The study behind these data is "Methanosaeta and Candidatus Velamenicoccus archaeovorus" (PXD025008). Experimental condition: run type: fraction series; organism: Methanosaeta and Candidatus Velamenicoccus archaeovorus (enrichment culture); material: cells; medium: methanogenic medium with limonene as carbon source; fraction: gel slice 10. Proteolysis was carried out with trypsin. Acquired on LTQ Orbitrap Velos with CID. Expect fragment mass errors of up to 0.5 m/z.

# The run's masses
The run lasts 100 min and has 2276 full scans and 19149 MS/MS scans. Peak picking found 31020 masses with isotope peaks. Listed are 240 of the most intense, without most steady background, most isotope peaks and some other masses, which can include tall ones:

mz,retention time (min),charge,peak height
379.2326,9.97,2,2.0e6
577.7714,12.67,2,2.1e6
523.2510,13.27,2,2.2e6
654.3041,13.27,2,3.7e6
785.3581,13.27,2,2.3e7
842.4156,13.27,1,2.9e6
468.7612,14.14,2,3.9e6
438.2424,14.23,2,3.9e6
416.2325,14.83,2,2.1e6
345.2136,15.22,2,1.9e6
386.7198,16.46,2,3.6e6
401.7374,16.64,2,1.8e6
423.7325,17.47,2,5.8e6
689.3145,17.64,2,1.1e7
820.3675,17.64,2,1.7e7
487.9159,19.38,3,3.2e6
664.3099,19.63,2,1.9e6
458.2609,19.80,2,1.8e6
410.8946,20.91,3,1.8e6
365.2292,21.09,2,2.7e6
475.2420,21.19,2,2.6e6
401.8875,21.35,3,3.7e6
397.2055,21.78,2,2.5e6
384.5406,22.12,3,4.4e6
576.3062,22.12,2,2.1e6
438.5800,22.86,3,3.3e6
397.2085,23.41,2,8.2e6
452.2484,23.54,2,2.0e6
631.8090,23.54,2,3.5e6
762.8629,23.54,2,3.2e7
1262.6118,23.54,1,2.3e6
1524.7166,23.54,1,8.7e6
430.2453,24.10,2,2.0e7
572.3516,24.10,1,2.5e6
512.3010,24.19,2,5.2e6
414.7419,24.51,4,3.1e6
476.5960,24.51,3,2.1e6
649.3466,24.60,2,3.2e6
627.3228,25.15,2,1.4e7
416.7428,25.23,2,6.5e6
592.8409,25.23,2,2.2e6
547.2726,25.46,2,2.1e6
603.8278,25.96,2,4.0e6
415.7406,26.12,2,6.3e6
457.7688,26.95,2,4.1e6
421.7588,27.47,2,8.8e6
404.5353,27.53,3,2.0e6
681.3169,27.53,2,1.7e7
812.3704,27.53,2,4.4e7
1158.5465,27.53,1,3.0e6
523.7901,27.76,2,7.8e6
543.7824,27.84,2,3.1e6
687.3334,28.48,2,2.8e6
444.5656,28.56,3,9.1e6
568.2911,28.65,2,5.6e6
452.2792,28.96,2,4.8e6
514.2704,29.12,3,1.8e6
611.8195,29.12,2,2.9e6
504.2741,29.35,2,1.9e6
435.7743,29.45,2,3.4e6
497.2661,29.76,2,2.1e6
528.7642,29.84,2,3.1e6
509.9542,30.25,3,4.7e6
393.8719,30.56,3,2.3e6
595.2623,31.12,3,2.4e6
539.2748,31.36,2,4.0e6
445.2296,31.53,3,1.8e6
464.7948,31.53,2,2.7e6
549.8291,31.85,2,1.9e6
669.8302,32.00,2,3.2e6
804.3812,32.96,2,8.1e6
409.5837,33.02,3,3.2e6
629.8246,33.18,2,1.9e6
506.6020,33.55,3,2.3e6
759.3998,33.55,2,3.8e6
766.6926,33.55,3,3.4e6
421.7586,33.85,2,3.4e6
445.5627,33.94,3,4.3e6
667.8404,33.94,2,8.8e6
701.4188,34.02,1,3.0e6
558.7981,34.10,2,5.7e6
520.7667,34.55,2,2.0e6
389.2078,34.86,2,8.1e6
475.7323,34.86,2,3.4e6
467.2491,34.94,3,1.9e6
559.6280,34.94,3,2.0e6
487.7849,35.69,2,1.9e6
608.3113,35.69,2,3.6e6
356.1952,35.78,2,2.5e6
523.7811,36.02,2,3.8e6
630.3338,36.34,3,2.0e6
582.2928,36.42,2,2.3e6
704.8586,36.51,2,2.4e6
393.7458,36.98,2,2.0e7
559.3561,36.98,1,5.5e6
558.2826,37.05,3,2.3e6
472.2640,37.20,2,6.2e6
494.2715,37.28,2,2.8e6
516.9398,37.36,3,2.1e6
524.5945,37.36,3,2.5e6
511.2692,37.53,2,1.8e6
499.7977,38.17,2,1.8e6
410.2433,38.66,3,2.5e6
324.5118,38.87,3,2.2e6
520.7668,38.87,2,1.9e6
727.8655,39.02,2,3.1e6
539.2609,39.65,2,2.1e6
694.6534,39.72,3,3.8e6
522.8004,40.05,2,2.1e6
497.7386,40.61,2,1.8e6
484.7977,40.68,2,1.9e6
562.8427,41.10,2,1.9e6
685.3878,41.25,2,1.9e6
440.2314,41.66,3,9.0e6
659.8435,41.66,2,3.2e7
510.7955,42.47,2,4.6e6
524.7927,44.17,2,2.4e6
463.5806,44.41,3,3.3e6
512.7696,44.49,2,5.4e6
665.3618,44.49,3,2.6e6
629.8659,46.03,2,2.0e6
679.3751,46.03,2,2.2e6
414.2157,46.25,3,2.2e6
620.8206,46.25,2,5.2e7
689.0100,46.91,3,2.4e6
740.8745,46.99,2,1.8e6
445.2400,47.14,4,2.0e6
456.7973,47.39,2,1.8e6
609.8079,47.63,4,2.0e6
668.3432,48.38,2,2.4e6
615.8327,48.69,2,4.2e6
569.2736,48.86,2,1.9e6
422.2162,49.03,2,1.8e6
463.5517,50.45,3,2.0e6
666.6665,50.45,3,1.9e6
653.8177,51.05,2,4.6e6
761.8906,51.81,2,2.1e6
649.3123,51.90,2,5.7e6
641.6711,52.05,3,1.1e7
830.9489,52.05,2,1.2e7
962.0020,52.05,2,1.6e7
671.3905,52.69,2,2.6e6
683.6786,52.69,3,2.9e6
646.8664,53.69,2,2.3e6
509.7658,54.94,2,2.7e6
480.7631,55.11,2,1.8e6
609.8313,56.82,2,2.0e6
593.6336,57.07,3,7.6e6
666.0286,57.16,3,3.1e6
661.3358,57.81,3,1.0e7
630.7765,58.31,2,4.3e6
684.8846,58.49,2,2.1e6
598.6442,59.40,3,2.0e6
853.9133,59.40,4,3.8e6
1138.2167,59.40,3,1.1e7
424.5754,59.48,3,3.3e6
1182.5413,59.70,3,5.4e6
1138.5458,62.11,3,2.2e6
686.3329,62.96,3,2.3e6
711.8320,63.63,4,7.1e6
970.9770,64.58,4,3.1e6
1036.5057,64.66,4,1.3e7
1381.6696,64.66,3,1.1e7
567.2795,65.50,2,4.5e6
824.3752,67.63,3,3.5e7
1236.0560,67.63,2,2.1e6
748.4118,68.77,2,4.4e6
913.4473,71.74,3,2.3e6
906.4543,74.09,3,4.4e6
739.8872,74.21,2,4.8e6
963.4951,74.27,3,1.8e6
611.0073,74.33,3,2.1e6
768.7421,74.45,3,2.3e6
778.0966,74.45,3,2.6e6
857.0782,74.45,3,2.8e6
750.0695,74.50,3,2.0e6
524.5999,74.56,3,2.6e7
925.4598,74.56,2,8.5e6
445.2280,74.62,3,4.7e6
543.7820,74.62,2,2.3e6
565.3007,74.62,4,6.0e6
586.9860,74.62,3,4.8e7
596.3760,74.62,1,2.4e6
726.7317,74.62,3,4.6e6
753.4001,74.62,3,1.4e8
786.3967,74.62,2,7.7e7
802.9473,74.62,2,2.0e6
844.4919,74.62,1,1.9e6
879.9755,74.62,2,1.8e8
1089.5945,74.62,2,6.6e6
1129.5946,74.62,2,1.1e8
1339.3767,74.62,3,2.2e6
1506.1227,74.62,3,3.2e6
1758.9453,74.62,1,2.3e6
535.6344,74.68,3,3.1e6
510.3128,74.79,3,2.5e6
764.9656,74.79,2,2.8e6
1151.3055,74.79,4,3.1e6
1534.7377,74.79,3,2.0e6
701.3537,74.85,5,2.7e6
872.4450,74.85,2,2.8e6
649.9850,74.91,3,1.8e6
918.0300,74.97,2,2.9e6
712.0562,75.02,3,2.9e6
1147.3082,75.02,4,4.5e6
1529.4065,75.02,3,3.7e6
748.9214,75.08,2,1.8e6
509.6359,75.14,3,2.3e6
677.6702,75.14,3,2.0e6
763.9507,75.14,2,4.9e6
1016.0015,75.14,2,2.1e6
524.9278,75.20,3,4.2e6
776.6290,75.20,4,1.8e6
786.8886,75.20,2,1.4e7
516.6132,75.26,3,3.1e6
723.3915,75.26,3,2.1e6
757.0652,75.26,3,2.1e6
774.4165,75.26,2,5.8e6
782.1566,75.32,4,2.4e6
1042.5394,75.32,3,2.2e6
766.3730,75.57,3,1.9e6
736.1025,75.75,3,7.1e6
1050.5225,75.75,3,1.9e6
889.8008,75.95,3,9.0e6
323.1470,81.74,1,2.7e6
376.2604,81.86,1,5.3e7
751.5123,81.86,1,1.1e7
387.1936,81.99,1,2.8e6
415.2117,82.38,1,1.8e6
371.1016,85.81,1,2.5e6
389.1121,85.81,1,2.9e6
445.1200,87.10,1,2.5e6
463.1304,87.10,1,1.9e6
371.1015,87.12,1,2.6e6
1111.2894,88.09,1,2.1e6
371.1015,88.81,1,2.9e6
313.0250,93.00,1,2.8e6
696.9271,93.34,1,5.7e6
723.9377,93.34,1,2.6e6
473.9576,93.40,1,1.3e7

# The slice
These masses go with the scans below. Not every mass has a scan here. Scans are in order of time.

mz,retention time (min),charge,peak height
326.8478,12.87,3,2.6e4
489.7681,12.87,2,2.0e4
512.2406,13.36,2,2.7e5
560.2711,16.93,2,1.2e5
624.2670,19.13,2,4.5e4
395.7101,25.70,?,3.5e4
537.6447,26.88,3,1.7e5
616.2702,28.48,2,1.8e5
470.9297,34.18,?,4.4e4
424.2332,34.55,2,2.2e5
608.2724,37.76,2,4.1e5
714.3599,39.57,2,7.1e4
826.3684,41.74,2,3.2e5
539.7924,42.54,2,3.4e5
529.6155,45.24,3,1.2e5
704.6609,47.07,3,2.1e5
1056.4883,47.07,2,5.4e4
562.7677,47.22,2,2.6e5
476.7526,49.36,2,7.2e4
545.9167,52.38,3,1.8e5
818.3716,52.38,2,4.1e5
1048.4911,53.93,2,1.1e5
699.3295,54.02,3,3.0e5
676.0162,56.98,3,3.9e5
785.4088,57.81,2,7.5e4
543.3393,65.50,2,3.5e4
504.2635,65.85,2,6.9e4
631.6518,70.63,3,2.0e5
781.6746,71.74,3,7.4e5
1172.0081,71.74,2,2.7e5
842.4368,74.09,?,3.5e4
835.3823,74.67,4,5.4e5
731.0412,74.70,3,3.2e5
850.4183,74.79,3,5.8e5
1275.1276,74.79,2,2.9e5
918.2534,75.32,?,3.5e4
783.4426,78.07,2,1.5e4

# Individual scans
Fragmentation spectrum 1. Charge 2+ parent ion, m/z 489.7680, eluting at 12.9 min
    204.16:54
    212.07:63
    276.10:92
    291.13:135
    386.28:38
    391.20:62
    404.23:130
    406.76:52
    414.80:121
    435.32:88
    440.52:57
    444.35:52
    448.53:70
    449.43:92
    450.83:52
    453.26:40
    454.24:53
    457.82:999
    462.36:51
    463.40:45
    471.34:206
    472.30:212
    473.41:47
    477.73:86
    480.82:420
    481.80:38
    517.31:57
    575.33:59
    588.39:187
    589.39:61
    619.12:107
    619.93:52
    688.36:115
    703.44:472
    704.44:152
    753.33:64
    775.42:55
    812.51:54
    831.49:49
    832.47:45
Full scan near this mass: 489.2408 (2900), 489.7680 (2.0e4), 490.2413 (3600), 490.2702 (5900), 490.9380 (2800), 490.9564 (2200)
Fragment ions: y2 204.16, y3 291.13, y4 404.23, y5 517.31, y6 588.39, y7 703.44, y8 831.49, b2 276.10, b3 391.20, b5 575.33, b6 688.36, b7 775.42, b8 832.47, y4-H2O 386.28, b4-H2O 444.35, prec-H2O^2 480.82, y6 13C 589.39, y7 13C 704.44
Possible identities:
#1 M(ox)KDALLSGK [very strong]

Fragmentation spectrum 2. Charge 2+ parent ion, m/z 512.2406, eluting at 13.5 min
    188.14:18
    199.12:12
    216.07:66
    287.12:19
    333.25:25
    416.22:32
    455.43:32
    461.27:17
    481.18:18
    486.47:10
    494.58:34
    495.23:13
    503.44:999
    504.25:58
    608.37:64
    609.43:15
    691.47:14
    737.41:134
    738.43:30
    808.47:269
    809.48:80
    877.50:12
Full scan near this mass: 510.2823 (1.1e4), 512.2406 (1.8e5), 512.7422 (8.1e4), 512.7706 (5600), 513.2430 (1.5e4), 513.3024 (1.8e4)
Fragment ions: y3 333.25, y5 608.37, y6 737.41, y7 808.47, y8^2 455.43, b2 216.07, b4 416.22, b8 877.50, b2-NH3 199.12, a2 188.14, prec-H2O^2 503.44, y5 13C 609.43, y6 13C 738.43, y7 13C 809.48
Possible identities:
#1 NTAEFQGEK [very strong]

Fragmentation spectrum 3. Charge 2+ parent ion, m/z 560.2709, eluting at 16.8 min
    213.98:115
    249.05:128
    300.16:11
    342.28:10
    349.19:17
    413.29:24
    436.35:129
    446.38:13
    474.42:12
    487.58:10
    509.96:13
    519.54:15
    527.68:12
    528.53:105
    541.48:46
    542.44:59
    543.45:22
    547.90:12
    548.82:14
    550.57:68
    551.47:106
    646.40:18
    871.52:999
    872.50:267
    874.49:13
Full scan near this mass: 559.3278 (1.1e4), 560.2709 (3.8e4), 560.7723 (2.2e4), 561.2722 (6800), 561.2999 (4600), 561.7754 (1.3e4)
Fragment ions: y8 871.52, y8^2 436.35, b2 249.05, prec-H2O^2 551.47, y8 13C 872.50
Possible identities:
#1 TM(ox)PQAEALDK [strong]

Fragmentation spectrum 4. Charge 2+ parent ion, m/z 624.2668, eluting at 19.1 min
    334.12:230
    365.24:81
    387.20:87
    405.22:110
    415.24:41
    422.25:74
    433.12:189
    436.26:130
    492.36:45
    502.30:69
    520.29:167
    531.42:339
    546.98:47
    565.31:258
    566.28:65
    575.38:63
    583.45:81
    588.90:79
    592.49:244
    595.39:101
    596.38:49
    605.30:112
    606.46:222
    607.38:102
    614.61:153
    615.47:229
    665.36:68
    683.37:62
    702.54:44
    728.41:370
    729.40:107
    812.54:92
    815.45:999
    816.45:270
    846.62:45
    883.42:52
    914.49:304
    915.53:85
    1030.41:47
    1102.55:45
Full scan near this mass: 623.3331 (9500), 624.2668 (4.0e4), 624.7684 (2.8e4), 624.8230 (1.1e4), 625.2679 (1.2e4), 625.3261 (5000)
Fragment ions: y3 365.24, y4 436.26, y5 565.31, y6 728.41, y7 815.45, y8 914.49, y9^2 531.42, y10^2 588.90, b3 334.12, b4 433.12, b5 520.29, b6 683.37, b8 883.42, b9 1030.41, b4-H2O 415.24, b5-H2O 502.30, b6-H2O 665.36, a4 405.22, a5 492.36, prec-H2O^2 615.47, y5 13C 566.28, y6 13C 729.40, y7 13C 816.45, y8 13C 915.53
Possible identities:
#1 ADM(ox)VSYEAM(ox)AK [very strong]

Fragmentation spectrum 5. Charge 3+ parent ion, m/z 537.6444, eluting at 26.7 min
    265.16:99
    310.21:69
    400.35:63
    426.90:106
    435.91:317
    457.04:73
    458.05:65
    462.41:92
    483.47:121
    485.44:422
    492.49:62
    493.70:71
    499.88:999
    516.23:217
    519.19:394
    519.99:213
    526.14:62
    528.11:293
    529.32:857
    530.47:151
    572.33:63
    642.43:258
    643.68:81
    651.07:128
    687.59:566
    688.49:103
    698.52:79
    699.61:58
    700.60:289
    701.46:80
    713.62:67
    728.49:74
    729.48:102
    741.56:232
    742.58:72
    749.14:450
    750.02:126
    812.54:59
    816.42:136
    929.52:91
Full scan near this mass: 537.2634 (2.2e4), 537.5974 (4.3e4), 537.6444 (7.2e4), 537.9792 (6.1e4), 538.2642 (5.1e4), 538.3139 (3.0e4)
Fragment ions: no assignments
Possible identities: unassigned

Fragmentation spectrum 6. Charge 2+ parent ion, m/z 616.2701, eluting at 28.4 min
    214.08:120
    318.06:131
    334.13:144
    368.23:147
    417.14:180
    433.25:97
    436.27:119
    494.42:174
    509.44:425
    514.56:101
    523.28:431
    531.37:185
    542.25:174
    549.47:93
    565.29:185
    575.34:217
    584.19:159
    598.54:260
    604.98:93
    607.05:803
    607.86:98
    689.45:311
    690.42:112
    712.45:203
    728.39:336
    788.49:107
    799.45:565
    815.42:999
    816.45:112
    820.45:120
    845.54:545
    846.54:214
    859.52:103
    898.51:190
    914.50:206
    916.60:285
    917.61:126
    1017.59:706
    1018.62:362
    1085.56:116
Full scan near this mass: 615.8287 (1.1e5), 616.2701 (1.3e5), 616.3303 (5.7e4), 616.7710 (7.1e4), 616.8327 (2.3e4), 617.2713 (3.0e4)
Compared with scan 4, this peptide measures about 15.99 Da lighter. Recurring here: that scan's y4, y5, y6, y7 and y8. Moved by the same mass, divided by the ion's charge: that scan's b3 to 318.06, b4 to 417.14, y9^2 to 523.28.
Fragment ions: y4 436.27, y5 565.29, y6 728.39, y7 815.42, y8 914.50, y9^2 523.28, b3 318.06, b4 417.14, b10 1085.56, prec-H2O^2 607.05, y7 13C 816.45
Possible identities:
#1 ADMVSYEAM(ox)AK [strong]

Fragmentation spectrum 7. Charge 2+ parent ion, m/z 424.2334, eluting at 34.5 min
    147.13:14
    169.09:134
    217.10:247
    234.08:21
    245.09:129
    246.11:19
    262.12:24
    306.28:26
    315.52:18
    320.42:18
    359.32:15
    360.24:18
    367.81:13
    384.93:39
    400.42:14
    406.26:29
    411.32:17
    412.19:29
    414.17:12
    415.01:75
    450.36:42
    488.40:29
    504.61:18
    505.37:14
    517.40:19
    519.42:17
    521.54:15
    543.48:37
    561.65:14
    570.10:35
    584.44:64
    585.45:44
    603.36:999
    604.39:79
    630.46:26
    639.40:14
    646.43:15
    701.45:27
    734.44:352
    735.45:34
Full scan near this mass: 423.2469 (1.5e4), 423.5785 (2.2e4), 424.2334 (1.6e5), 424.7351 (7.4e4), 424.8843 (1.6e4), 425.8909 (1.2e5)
Fragment ions: y4 488.40, y5 603.36, y6 734.44, b2 245.09, b6 701.45, b5-H2O 584.44, a2 217.10, y5 13C 604.39, y6 13C 735.45
Possible identities:
#1 IMDELVK [strong]

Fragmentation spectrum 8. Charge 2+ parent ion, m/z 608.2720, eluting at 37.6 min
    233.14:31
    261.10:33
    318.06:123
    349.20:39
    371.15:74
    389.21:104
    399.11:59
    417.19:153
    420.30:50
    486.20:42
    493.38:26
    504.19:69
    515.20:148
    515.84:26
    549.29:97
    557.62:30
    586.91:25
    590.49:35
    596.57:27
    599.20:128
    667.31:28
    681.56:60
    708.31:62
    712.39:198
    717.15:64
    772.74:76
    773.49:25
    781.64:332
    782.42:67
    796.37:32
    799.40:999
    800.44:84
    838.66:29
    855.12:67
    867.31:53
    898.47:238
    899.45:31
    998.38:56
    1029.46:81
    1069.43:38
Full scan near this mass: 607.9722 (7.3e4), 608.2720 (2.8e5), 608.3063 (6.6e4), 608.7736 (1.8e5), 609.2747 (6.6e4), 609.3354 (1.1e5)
Relative to scan 6, the neutral mass is about 16.00 Da lighter. Shared peaks include scan 6's b3 and b4. Moved by the same mass: scan 6's b10 to 1069.43, y4 to 420.30, y5 to 549.29, y6 to 712.39, y7 to 799.40.
Fragment ions: y3 349.20, y4 420.30, y5 549.29, y6 712.39, y7 799.40, y8 898.47, y9 1029.46, y9^2 515.20, b3 318.06, b4 417.19, b5 504.19, b6 667.31, b7 796.37, b8 867.31, b9 998.38, b10 1069.43, b4-H2O 399.11, b5-H2O 486.20, a4 389.21, prec-H2O^2 599.20, y7 13C 800.44, y8 13C 899.45
Possible identities:
#1 ADMVSYEAMAK [very strong]

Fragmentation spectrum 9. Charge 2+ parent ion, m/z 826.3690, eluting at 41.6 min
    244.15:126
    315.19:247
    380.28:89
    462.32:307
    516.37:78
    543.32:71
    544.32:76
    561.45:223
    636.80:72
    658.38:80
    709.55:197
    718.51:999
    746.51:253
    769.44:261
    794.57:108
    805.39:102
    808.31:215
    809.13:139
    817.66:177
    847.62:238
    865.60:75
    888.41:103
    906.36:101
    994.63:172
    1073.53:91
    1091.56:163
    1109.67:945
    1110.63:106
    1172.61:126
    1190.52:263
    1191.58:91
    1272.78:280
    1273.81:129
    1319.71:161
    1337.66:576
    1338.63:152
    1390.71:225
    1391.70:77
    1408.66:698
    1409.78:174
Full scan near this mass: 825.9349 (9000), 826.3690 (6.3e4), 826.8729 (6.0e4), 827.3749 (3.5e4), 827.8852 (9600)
Fragment ions: y2 244.15, y3 315.19, y4 462.32, y5 561.45, y7 746.51, y8 847.62, y9 994.63, y10 1109.67, y11 1272.78, y11^2 636.80, y12^2 718.51, b3 380.28, b4 543.32, b5 658.38, b6 805.39, b7 906.36, b9 1091.56, b10 1190.52, b11 1337.66, b12 1408.66, y5-NH3 544.32, y12-H2O^2 709.55, b7-H2O 888.41, b9-H2O 1073.53, b10-H2O 1172.61, b11-H2O 1319.71, b12-H2O 1390.71, prec-H2O^2 817.66, y10 13C 1110.63, b10 13C 1191.58, y11 13C 1273.81, b11 13C 1338.63, b12 13C 1409.78
Possible identities:
#1 SEYYDM(ox)TGQVFAPK [very strong]

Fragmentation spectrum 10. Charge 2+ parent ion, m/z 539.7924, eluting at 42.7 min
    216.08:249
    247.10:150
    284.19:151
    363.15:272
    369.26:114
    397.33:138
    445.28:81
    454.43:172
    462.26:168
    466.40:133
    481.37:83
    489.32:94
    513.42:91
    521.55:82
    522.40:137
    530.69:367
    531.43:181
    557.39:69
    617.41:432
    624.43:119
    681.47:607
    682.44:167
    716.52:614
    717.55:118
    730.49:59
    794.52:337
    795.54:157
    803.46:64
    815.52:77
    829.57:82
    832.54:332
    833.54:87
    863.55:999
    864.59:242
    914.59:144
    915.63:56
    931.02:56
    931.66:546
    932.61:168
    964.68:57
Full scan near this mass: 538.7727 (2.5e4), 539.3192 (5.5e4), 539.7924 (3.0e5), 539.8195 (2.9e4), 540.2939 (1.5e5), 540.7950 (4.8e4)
Fragment ions: y2 247.10, y4 489.32, y5 617.41, y6 716.52, y7 863.55, b2 216.08, b3 363.15, b4 462.26, b7 832.54, b8 931.66, b8^2 466.40, b4-NH3 445.28, b7-NH3 815.52, b8-NH3 914.59, prec-H2O^2 530.69, y6 13C 717.55, b7 13C 833.54, y7 13C 864.59, b8-NH3 13C 915.63, b8 13C 932.61
Possible identities:
#1 TNFVKLEVE [very strong]

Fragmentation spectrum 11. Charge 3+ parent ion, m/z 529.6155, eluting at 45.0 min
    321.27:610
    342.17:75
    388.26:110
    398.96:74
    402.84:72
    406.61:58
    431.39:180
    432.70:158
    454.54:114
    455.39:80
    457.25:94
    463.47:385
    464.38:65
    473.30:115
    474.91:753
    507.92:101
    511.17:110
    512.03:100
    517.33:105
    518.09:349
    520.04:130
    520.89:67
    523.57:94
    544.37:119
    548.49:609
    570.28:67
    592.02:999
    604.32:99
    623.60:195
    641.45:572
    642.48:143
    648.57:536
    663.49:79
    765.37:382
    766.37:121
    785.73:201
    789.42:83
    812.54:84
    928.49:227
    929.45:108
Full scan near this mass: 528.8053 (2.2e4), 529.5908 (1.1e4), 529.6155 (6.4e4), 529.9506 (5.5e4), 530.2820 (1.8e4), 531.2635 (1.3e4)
Fragment ions: y4 473.30, y5 544.37, y6 641.45, y6^2 321.27, y7^2 402.84, y8^2 431.39, y9^2 474.91, y10^2 548.49, y11^2 592.02, y12^2 648.57, y12^3 432.70, b3-NH3 388.26, b8-H2O 928.49, y6 13C 642.48, b8-H2O 13C 929.45
Possible identities:
#1 QYLSFSGYPAGLKR [very strong]

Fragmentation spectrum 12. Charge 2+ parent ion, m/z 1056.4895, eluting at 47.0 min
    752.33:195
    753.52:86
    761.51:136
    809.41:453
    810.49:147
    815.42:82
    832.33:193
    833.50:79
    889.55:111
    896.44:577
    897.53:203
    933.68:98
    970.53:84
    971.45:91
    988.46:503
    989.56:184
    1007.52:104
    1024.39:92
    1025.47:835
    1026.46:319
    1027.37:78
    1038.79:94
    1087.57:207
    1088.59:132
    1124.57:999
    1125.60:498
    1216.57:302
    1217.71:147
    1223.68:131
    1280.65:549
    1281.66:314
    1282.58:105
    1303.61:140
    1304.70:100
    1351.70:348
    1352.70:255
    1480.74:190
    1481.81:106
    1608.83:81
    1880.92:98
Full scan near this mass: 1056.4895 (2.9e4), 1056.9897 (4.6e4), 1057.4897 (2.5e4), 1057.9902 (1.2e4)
Fragment ions: y6 752.33, y7 809.41, y8 896.44, y9 1025.47, y10 1124.57, y11 1223.68, y12 1280.65, y13 1351.70, y14 1480.74, y15 1608.83, y18^2 933.68, b7 761.51, b8 832.33, b9 889.55, b10 988.46, b11 1087.57, b12 1216.57, b13 1303.61, b18 1880.92, y9-H2O 1007.52, b8-NH3 815.42, b10-H2O 970.53, b10-NH3 971.45, y6 13C 753.52, y7 13C 810.49, b8 13C 833.50, y8 13C 897.53, b10 13C 989.56, y9 13C 1026.46, b11 13C 1088.59, y10 13C 1125.60, b12 13C 1217.71, y12 13C 1281.66, b13 13C 1304.70, y13 13C 1352.70, y14 13C 1481.81
Possible identities:
#1 FVADAQEAGVVESGPM(ox)FEGR [very strong]

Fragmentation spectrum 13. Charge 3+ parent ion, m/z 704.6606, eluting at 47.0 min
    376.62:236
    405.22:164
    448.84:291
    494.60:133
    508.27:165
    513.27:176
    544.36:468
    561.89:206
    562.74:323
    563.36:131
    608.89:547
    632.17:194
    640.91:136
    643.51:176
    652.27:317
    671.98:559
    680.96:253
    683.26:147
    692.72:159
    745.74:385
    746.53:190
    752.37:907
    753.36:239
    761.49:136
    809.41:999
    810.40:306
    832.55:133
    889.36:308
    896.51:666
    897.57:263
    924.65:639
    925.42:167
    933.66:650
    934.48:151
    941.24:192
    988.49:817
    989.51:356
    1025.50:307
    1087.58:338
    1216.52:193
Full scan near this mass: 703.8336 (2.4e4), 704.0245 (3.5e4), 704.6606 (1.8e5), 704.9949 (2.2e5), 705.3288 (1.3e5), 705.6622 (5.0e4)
The same neutral mass as scan 12, in a different charge state and at about the same time. The peaks in common include scan 12's b10, b11, b12, y6, y7, y8, y9 and y18^2.
Fragment ions: y4 508.27, y6 752.37, y6^2 376.62, y7 809.41, y8 896.51, y8^2 448.84, y9 1025.50, y9^2 513.27, y10^2 562.74, y12^2 640.91, y18^2 933.66, b7 761.49, b8 832.55, b9 889.36, b10 988.49, b11 1087.58, b11^2 544.36, b12 1216.52, b12^2 608.89, b13^2 652.27, b14^2 680.96, b18^2 941.24, b13-H2O^2 643.51, b14-H2O^2 671.98, a4 or y7^2 405.22, y6 13C 753.36, y7 13C 810.40, y8 13C 897.57, b10 13C 989.51
Possible identities:
#1 FVADAQEAGVVESGPM(ox)FEGR [very strong]

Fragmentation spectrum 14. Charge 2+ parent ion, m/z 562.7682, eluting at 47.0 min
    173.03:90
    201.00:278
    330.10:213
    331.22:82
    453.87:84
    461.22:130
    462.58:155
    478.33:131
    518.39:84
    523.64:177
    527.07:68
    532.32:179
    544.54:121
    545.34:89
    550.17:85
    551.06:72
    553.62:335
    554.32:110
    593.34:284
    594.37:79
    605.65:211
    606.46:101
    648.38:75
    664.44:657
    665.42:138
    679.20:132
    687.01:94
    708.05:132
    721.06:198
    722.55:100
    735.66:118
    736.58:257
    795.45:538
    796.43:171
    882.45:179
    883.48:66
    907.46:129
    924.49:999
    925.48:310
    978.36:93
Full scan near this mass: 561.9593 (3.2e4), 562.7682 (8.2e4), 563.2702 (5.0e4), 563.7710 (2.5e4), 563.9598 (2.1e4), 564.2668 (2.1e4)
Fragment ions: y4 478.33, y5 593.34, y6 664.44, y7 795.45, y8 924.49, b2 201.00, b3 330.10, b4 461.22, b5 532.32, b8 907.46, b9 978.36, y8-H2O^2 453.87, y9-H2O^2 518.39, a2 173.03, prec-H2O^2 553.62, y5 13C 594.37, y6 13C 665.42, y7 13C 796.43, y8 13C 925.48
Possible identities:
#1 AEEMADFLAK [very strong]

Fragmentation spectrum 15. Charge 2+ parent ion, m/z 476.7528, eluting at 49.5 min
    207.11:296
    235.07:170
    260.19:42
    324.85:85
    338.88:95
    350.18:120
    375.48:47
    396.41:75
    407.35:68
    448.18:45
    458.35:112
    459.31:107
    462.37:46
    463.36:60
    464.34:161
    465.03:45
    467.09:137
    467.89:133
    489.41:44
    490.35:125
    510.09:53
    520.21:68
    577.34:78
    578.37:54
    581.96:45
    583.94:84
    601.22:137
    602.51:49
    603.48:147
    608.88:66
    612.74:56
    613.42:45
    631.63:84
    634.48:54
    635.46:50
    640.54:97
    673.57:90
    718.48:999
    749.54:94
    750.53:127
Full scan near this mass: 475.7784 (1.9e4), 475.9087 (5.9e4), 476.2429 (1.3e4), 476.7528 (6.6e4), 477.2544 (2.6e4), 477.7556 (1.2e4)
Fragment ions: y2 260.19, y4 490.35, y5 603.48, y6 718.48, b2 235.07, b3 350.18, b4 463.36, a2 207.11
Possible identities:
#1 SFDLTELK [very strong]

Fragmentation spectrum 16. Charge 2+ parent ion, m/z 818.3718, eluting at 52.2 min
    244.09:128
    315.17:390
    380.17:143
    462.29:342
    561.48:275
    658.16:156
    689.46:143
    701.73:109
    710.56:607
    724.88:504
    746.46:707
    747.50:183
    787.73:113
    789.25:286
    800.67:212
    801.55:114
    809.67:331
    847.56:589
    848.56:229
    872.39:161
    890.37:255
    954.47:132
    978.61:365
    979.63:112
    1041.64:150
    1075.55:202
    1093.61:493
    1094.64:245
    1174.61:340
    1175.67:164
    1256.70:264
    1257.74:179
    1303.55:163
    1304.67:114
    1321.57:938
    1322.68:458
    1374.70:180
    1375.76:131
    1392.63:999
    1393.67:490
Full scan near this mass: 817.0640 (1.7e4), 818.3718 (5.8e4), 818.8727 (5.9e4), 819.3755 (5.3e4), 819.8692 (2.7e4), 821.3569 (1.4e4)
Relative to scan 9, this peptide measures about 15.99 Da lighter. Recurring here: that scan's b3, b5, y2, y3, y4, y5, y7 and y8. Moved by the same mass: scan 9's b6 to 789.25, b7 to 890.37, b10 to 1174.61, b11 to 1321.57, b12 to 1392.63.
Fragment ions: y2 244.09, y3 315.17, y4 462.29, y5 561.48, y6 689.46, y7 746.46, y8 847.56, y9 978.61, y10 1093.61, y11 1256.70, y12^2 710.56, b3 380.17, b5 658.16, b6 789.25, b7 890.37, b10 1174.61, b11 1321.57, b12 1392.63, b7-H2O 872.39, b11-H2O 1303.55, b12-H2O 1374.70, b9 or y10-H2O 1075.55, prec-H2O^2 809.67, y7 13C 747.50, y8 13C 848.56, y9 13C 979.63, y10 13C 1094.64, b10 13C 1175.67, y11 13C 1257.74, b11-H2O 13C 1304.67, b11 13C 1322.68, b12-H2O 13C 1375.76, b12 13C 1393.67
Possible identities:
#1 SEYYDMTGQVFAPK [very strong]

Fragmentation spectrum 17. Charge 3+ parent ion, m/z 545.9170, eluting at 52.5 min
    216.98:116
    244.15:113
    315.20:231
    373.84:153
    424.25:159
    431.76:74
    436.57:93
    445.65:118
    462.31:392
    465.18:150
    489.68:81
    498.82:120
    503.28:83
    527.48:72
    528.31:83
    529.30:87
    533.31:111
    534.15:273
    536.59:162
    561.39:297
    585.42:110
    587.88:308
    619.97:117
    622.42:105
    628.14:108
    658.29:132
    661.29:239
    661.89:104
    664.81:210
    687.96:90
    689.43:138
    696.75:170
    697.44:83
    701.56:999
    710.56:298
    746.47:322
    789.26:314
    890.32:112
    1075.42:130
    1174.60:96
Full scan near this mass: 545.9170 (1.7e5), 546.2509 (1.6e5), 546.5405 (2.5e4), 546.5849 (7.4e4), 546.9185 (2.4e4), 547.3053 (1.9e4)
The same neutral mass as scan 16, at another charge and at about the same time. Shared peaks include that scan's b10, y2, y3, y4, y5, y6, y7 and y12^2.
Fragment ions: y2 244.15, y3 315.20, y4 462.31, y5 561.39, y6 689.43, y7 746.47, y7^2 373.84, y8^2 424.25, y9^2 489.68, y12^2 710.56, b2 216.98, b5 658.29, b6 789.26, b7 890.32, b7^2 445.65, b9 1075.42, b10 1174.60, b10^2 587.88, b11^2 661.29, b12^2 696.75, y11-H2O^2 619.97, y12-H2O^2 701.56, b8-H2O^2 465.18, b9-H2O^2 529.30, b12-H2O^2 687.96
Possible identities:
#1 SEYYDMTGQVFAPK [very strong]

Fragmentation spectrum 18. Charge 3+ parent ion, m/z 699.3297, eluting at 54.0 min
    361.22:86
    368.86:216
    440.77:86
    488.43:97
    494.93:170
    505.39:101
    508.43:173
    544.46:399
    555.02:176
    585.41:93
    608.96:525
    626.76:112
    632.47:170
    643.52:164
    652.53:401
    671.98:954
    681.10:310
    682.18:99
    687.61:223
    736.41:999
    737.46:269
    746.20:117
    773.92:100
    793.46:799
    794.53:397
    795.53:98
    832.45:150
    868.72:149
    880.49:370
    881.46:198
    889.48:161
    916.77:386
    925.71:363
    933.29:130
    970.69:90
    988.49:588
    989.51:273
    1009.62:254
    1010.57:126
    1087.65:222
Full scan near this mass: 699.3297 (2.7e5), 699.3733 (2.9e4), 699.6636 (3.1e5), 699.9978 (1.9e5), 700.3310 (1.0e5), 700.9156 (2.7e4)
Against scan 13, the neutral mass is about 15.99 Da lighter. The peaks in common include that scan's b9, b10, b11, b11^2, b12^2, b13^2, b14^2 and y4. Moved by the same mass, divided by the ion's charge: scan 13's b18^2 to 933.29, y6 to 736.41, y6^2 to 368.86, y7 to 793.46, y8 to 880.49.
Fragment ions: y3 361.22, y4 508.43, y6 736.41, y6^2 368.86, y7 793.46, y8 880.49, y8^2 440.77, y9 1009.62, y9^2 505.39, y10^2 555.02, y18^2 925.71, b6 632.47, b9 889.48, b10 988.49, b10^2 494.93, b11 1087.65, b11^2 544.46, b12^2 608.96, b13^2 652.53, b14^2 681.10, b17^2 868.72, b18^2 933.29, b13-H2O^2 643.52, b14-H2O^2 671.98, b8 or y16^2 832.45, y6 13C 737.46, y7 13C 794.53, y8 13C 881.46, b10 13C 989.51, y9 13C 1010.57
Possible identities:
#1 FVADAQEAGVVESGPMFEGR [very strong]

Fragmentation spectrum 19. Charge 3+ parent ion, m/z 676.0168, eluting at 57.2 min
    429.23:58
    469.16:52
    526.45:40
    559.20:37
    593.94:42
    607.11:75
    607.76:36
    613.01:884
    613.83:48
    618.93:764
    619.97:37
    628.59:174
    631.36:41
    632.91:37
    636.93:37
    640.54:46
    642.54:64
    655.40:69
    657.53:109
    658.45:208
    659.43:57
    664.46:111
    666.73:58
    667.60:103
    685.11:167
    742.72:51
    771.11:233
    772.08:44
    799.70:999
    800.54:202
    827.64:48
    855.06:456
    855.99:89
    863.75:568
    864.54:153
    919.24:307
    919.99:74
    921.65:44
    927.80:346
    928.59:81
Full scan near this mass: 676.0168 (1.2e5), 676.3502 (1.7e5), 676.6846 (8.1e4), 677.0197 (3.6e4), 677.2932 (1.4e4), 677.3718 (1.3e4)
Fragment ions: y11^2 628.59, y12^2 685.11, y14^2 771.11, y15^2 799.70, y16^2 863.75, y17^2 927.80, y17^3 618.93, b4 429.23, b7 658.45, b16^2 827.64, y6-NH3 655.40, b7 13C 659.43
Possible identities:
#1 TAQQGGDLGFHQNLADLIK [very strong]

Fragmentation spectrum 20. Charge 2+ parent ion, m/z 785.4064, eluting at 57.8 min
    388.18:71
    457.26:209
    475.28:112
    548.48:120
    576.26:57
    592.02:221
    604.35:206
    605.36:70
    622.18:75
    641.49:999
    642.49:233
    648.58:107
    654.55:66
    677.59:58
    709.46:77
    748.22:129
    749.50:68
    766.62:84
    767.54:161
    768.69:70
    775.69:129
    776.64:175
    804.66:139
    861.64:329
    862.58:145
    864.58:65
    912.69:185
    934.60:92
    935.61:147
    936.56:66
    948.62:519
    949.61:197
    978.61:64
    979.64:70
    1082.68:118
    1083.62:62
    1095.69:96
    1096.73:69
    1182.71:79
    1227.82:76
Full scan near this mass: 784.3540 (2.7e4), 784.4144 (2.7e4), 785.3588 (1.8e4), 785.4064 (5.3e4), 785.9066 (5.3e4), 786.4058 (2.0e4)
Relative to scan 11, the neutral mass is about 17.03 Da lighter. Shared peaks include that scan's y6, y10^2, y11^2 and y12^2.
Fragment ions: y6 641.49, y7 804.66, y8 861.64, y9 948.62, y10 1095.69, y10^2 548.48, y11 1182.71, y11^2 592.02, y12^2 648.58, b3 388.18, b4 475.28, b6 709.46, b4-H2O 457.26, b5-H2O 604.35, b7-NH3 749.50, prec-H2O^2 776.64, y6 13C 642.49, y8 13C 862.58, y9 13C 949.61, y10 13C 1096.73
Possible identities:
#1 (pyro)-QYLSFSGYPAGLKR [very strong]

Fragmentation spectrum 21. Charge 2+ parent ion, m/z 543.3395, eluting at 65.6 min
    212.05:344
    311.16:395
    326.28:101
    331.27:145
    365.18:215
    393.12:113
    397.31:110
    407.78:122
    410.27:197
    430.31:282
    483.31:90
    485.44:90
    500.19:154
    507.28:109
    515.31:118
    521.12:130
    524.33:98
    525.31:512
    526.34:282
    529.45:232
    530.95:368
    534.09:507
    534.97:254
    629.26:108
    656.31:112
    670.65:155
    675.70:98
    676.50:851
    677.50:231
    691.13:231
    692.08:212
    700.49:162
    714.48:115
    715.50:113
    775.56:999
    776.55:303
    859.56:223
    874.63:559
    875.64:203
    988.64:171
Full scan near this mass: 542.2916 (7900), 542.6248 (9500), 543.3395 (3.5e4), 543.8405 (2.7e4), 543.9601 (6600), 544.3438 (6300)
Fragment ions: y4 430.31, y5 529.45, y6 676.50, y7 775.56, y8 874.63, y9 988.64, b2 212.05, b3 311.16, b4 410.27, b6 656.31, prec-H2O^2 534.09, y6 13C 677.50, y7 13C 776.55, y8 13C 875.64
Possible identities:
#1 PNVVFVGLLK [very strong]

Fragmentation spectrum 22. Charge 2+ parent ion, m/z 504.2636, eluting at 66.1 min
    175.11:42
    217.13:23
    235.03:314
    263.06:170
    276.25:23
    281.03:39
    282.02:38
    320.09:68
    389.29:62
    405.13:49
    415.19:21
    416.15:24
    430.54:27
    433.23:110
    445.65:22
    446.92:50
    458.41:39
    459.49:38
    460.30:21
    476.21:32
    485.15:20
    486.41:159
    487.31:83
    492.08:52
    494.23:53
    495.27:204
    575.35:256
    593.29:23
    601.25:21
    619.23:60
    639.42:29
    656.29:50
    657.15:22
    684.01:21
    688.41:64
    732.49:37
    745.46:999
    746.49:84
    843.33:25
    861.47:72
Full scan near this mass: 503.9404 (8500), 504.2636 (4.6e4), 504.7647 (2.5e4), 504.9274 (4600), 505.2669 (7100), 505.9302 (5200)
Fragment ions: y2 276.25, y3 389.29, y4 575.35, y5 688.41, y6 745.46, y7^2 446.92, b2 263.06, b3 320.09, b4 433.23, b5 619.23, b6 732.49, b7 861.47, b4-H2O 415.19, b5-H2O 601.25, b7-H2O 843.33, a2 235.03, prec-H2O^2 495.27, y6 13C 746.49
Possible identities:
#1 DFGLWLEK [very strong]

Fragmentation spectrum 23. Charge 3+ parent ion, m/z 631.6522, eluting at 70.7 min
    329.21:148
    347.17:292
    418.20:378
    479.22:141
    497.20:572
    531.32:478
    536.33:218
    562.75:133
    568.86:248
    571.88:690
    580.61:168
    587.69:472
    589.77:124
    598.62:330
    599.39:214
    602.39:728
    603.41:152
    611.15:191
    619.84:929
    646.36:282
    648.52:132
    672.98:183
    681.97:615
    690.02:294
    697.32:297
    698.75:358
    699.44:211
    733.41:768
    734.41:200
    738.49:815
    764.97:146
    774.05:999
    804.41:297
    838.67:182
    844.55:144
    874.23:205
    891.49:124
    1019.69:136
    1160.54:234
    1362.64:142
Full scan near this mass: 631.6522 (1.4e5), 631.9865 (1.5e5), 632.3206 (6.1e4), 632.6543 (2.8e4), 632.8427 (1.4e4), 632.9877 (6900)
Fragment ions: no assignments
Possible identities: none found

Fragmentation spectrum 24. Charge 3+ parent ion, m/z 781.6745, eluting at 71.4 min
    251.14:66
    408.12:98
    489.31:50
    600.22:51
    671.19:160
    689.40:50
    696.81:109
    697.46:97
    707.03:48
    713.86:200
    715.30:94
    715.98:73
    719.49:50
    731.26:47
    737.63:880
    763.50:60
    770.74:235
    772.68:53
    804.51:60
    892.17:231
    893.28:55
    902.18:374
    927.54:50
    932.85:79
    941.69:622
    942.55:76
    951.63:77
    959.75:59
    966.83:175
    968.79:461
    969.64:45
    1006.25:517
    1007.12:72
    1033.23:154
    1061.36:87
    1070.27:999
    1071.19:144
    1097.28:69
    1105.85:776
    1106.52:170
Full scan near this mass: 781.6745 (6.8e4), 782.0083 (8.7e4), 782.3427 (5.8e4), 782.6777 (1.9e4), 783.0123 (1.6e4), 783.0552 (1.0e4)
Fragment ions: y6 689.40, y7 804.51, y8 951.63, y16^2 968.79, y17^2 1033.23, b3 408.12, b11^2 696.81, b12^2 770.74, b14^2 892.17, b15^2 941.69, b16^2 1006.25, b17^2 1070.27, b18^2 1105.85, y6-H2O 671.19, b5-H2O 600.22, a2 251.14, b17-H2O^2 or b17-NH3^2 1061.36
Possible identities:
#1 DYEPLYHPDYVFDQVEQAD [very strong]

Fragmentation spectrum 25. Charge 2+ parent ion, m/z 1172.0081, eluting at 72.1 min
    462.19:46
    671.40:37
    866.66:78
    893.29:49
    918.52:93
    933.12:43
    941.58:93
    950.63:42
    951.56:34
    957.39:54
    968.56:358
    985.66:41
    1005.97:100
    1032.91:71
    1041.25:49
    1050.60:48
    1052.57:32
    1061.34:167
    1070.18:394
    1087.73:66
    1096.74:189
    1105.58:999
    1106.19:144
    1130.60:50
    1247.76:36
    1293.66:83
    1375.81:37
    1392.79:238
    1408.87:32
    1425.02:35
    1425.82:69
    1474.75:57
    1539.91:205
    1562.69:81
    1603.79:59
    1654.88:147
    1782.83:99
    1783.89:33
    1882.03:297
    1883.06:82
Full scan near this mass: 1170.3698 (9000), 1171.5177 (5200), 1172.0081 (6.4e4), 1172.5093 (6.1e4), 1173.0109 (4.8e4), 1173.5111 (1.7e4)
Same neutral mass as scan 24, in a different charge state. Recurring here: that scan's b15^2, b16^2, b17^2, y8 and y16^2.
Fragment ions: y4 462.19, y8 951.56, y9 1050.60, y12 1425.82, y13 1562.69, y16^2 968.56, b7 918.52, b9 1130.60, b10 1293.66, b11 1392.79, b12 1539.91, b13 1654.88, b14 1782.83, b15 1882.03, b15^2 941.58, b16^2 1005.97, b17^2 1070.18, y6-H2O 671.40, y12-NH3 1408.87, b11-NH3 1375.81, b17-H2O^2 1061.34, b18-H2O^2 1096.74, b18^2 or y18-H2O^2 1105.58, b14 13C 1783.89, b15 13C 1883.06
Possible identities:
#1 DYEPLYHPDYVFDQVEQAD [very strong]

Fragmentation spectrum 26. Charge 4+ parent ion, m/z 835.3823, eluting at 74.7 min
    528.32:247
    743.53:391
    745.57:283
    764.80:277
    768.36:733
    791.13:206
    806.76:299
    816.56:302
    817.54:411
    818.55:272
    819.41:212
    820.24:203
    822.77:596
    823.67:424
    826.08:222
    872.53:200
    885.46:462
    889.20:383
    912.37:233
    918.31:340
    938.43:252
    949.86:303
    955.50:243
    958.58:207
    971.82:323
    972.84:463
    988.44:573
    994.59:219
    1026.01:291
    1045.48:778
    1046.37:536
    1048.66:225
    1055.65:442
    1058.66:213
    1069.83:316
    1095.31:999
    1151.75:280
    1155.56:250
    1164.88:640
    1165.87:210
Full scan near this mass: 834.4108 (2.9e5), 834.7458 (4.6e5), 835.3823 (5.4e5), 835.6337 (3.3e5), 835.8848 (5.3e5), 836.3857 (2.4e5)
Fragment ions: y7 745.57, y9 988.44, y20^2 1026.01, y21^2 1069.83, b9 955.50, y17-H2O^2 872.53
Possible identities:
#1 NDFAGDATYFVSGTMATSESQAVQDASIDLAR [weak]

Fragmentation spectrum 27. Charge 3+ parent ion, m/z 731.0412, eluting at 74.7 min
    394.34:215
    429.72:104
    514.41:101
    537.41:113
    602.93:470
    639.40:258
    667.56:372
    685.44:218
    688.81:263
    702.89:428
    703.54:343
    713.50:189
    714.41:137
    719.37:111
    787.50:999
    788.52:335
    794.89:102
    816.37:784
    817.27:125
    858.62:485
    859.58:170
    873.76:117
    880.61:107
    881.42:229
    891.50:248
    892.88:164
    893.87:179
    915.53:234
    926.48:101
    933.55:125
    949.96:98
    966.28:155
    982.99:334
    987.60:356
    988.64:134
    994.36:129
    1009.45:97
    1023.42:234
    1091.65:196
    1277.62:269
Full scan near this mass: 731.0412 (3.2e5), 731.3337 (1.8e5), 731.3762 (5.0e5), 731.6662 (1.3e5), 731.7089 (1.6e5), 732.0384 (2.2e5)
Fragment ions: y7 787.50, y7^2 394.34, y8^2 429.72, y9 987.60, y18^2 966.28, b8 891.50, b10 1091.65, b11^2 602.93, b12^2 667.56, b13^2 702.89, b16^2 873.76, b19^2 1009.45, b10-H2O^2 537.41, y7 13C 788.52, y9 13C 988.64
Possible identities:
#1 FLSETDVVSLIEAPDEATVR [strong]

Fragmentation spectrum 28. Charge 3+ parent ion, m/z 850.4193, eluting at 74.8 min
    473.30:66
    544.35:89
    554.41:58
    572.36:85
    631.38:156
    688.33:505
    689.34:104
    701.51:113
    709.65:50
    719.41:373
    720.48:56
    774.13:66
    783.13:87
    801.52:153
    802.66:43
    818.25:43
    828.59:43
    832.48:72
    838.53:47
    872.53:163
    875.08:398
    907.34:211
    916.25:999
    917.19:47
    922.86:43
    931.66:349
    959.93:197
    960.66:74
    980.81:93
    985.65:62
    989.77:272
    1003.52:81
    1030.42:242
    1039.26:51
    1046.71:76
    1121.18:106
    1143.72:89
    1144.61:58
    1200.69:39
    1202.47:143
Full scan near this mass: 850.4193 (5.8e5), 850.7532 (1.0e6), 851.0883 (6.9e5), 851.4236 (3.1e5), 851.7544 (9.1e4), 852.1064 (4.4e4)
Fragment ions: y3 473.30, y4 544.35, y5 631.38, y6 688.33, y7 801.52, y8 872.53, y9 985.65, y16^2 916.25, y17^2 989.77, b5 572.36, b6 719.41, b12^2 709.65, b13^2 783.13, b15^2 875.08, b16^2 931.66, b17^2 959.93, b18^2 1003.52, b19^2 1039.26, b5-H2O 554.41, b6-H2O 701.51, b13-H2O^2 774.13, y6 13C 689.34, b6 13C 720.48, y7 13C 802.66
Possible identities:
#1 ESLELFPEDQQTFLALGSAYYK [strong]

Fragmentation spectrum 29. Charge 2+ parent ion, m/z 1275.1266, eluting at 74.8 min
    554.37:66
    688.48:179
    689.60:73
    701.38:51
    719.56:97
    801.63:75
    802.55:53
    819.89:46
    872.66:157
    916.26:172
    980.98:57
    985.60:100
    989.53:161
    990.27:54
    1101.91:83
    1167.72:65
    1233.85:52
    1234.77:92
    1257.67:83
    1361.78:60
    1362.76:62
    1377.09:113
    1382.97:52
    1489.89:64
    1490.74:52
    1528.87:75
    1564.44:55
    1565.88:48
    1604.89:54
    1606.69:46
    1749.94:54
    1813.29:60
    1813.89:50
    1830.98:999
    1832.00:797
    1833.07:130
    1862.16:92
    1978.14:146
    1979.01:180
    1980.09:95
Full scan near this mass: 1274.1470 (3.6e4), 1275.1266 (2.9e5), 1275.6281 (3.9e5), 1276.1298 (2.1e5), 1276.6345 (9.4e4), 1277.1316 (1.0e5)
Same neutral mass as scan 28, at another charge and at about the same time. Recurring here: that scan's b6, y6, y7, y8, y9, y16^2 and y17^2.
Fragment ions: y6 688.48, y7 801.63, y8 872.66, y9 985.60, y11 1233.85, y12 1361.78, y13 1489.89, y14 1604.89, y16 1830.98, y16^2 916.26, y17 1978.14, y17^2 989.53, b6 719.56, b16 1862.16, y16-NH3 1813.89, y19-H2O^2 1101.91, b5-H2O 554.37, b6-H2O 701.38, y6 13C 689.60, y12 13C 1362.76, y13 13C 1490.74, y16 13C 1832.00, y17 13C 1979.01
Possible identities:
#1 ESLELFPEDQQTFLALGSAYYK [strong]

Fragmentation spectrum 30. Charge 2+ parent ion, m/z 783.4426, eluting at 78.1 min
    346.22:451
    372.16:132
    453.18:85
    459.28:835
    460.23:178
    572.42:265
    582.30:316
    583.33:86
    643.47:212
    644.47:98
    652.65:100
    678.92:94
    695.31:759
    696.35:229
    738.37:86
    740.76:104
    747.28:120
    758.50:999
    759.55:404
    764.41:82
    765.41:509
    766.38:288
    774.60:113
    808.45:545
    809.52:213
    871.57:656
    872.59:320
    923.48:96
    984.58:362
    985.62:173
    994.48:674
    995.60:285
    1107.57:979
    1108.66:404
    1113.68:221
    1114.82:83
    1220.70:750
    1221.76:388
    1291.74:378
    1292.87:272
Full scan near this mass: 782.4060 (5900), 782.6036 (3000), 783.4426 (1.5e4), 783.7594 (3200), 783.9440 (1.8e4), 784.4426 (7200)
Fragment ions: no assignments
Possible identities: unassigned

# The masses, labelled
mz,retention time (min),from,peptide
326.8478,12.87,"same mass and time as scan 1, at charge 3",M(ox)KDALLSGK
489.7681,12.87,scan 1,M(ox)KDALLSGK
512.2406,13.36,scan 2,NTAEFQGEK
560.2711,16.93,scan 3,TM(ox)PQAEALDK
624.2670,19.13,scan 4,ADM(ox)VSYEAM(ox)AK
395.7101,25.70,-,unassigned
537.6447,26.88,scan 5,unassigned
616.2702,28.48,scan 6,ADMVSYEAM(ox)AK
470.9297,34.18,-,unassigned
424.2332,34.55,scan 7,IMDELVK
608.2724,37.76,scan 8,ADMVSYEAMAK
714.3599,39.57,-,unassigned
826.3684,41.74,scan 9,SEYYDM(ox)TGQVFAPK
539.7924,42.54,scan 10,TNFVKLEVE
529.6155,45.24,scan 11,QYLSFSGYPAGLKR
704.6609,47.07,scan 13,FVADAQEAGVVESGPM(ox)FEGR
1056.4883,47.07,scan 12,FVADAQEAGVVESGPM(ox)FEGR
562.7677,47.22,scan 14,AEEMADFLAK
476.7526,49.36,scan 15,SFDLTELK
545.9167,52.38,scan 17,SEYYDMTGQVFAPK
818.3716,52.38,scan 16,SEYYDMTGQVFAPK
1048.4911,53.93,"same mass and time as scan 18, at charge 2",FVADAQEAGVVESGPMFEGR
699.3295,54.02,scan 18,FVADAQEAGVVESGPMFEGR
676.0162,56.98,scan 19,TAQQGGDLGFHQNLADLIK
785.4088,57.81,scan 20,(pyro)-QYLSFSGYPAGLKR
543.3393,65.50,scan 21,PNVVFVGLLK
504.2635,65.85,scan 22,DFGLWLEK
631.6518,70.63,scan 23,unassigned
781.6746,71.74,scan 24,DYEPLYHPDYVFDQVEQAD
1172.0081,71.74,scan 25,DYEPLYHPDYVFDQVEQAD
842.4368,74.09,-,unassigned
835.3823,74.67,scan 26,NDFAGDATYFVSGTMATSESQAVQDASIDLAR (uncertain)
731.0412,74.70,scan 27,FLSETDVVSLIEAPDEATVR
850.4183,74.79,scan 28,ESLELFPEDQQTFLALGSAYYK
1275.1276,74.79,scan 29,ESLELFPEDQQTFLALGSAYYK
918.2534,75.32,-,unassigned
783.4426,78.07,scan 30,unassigned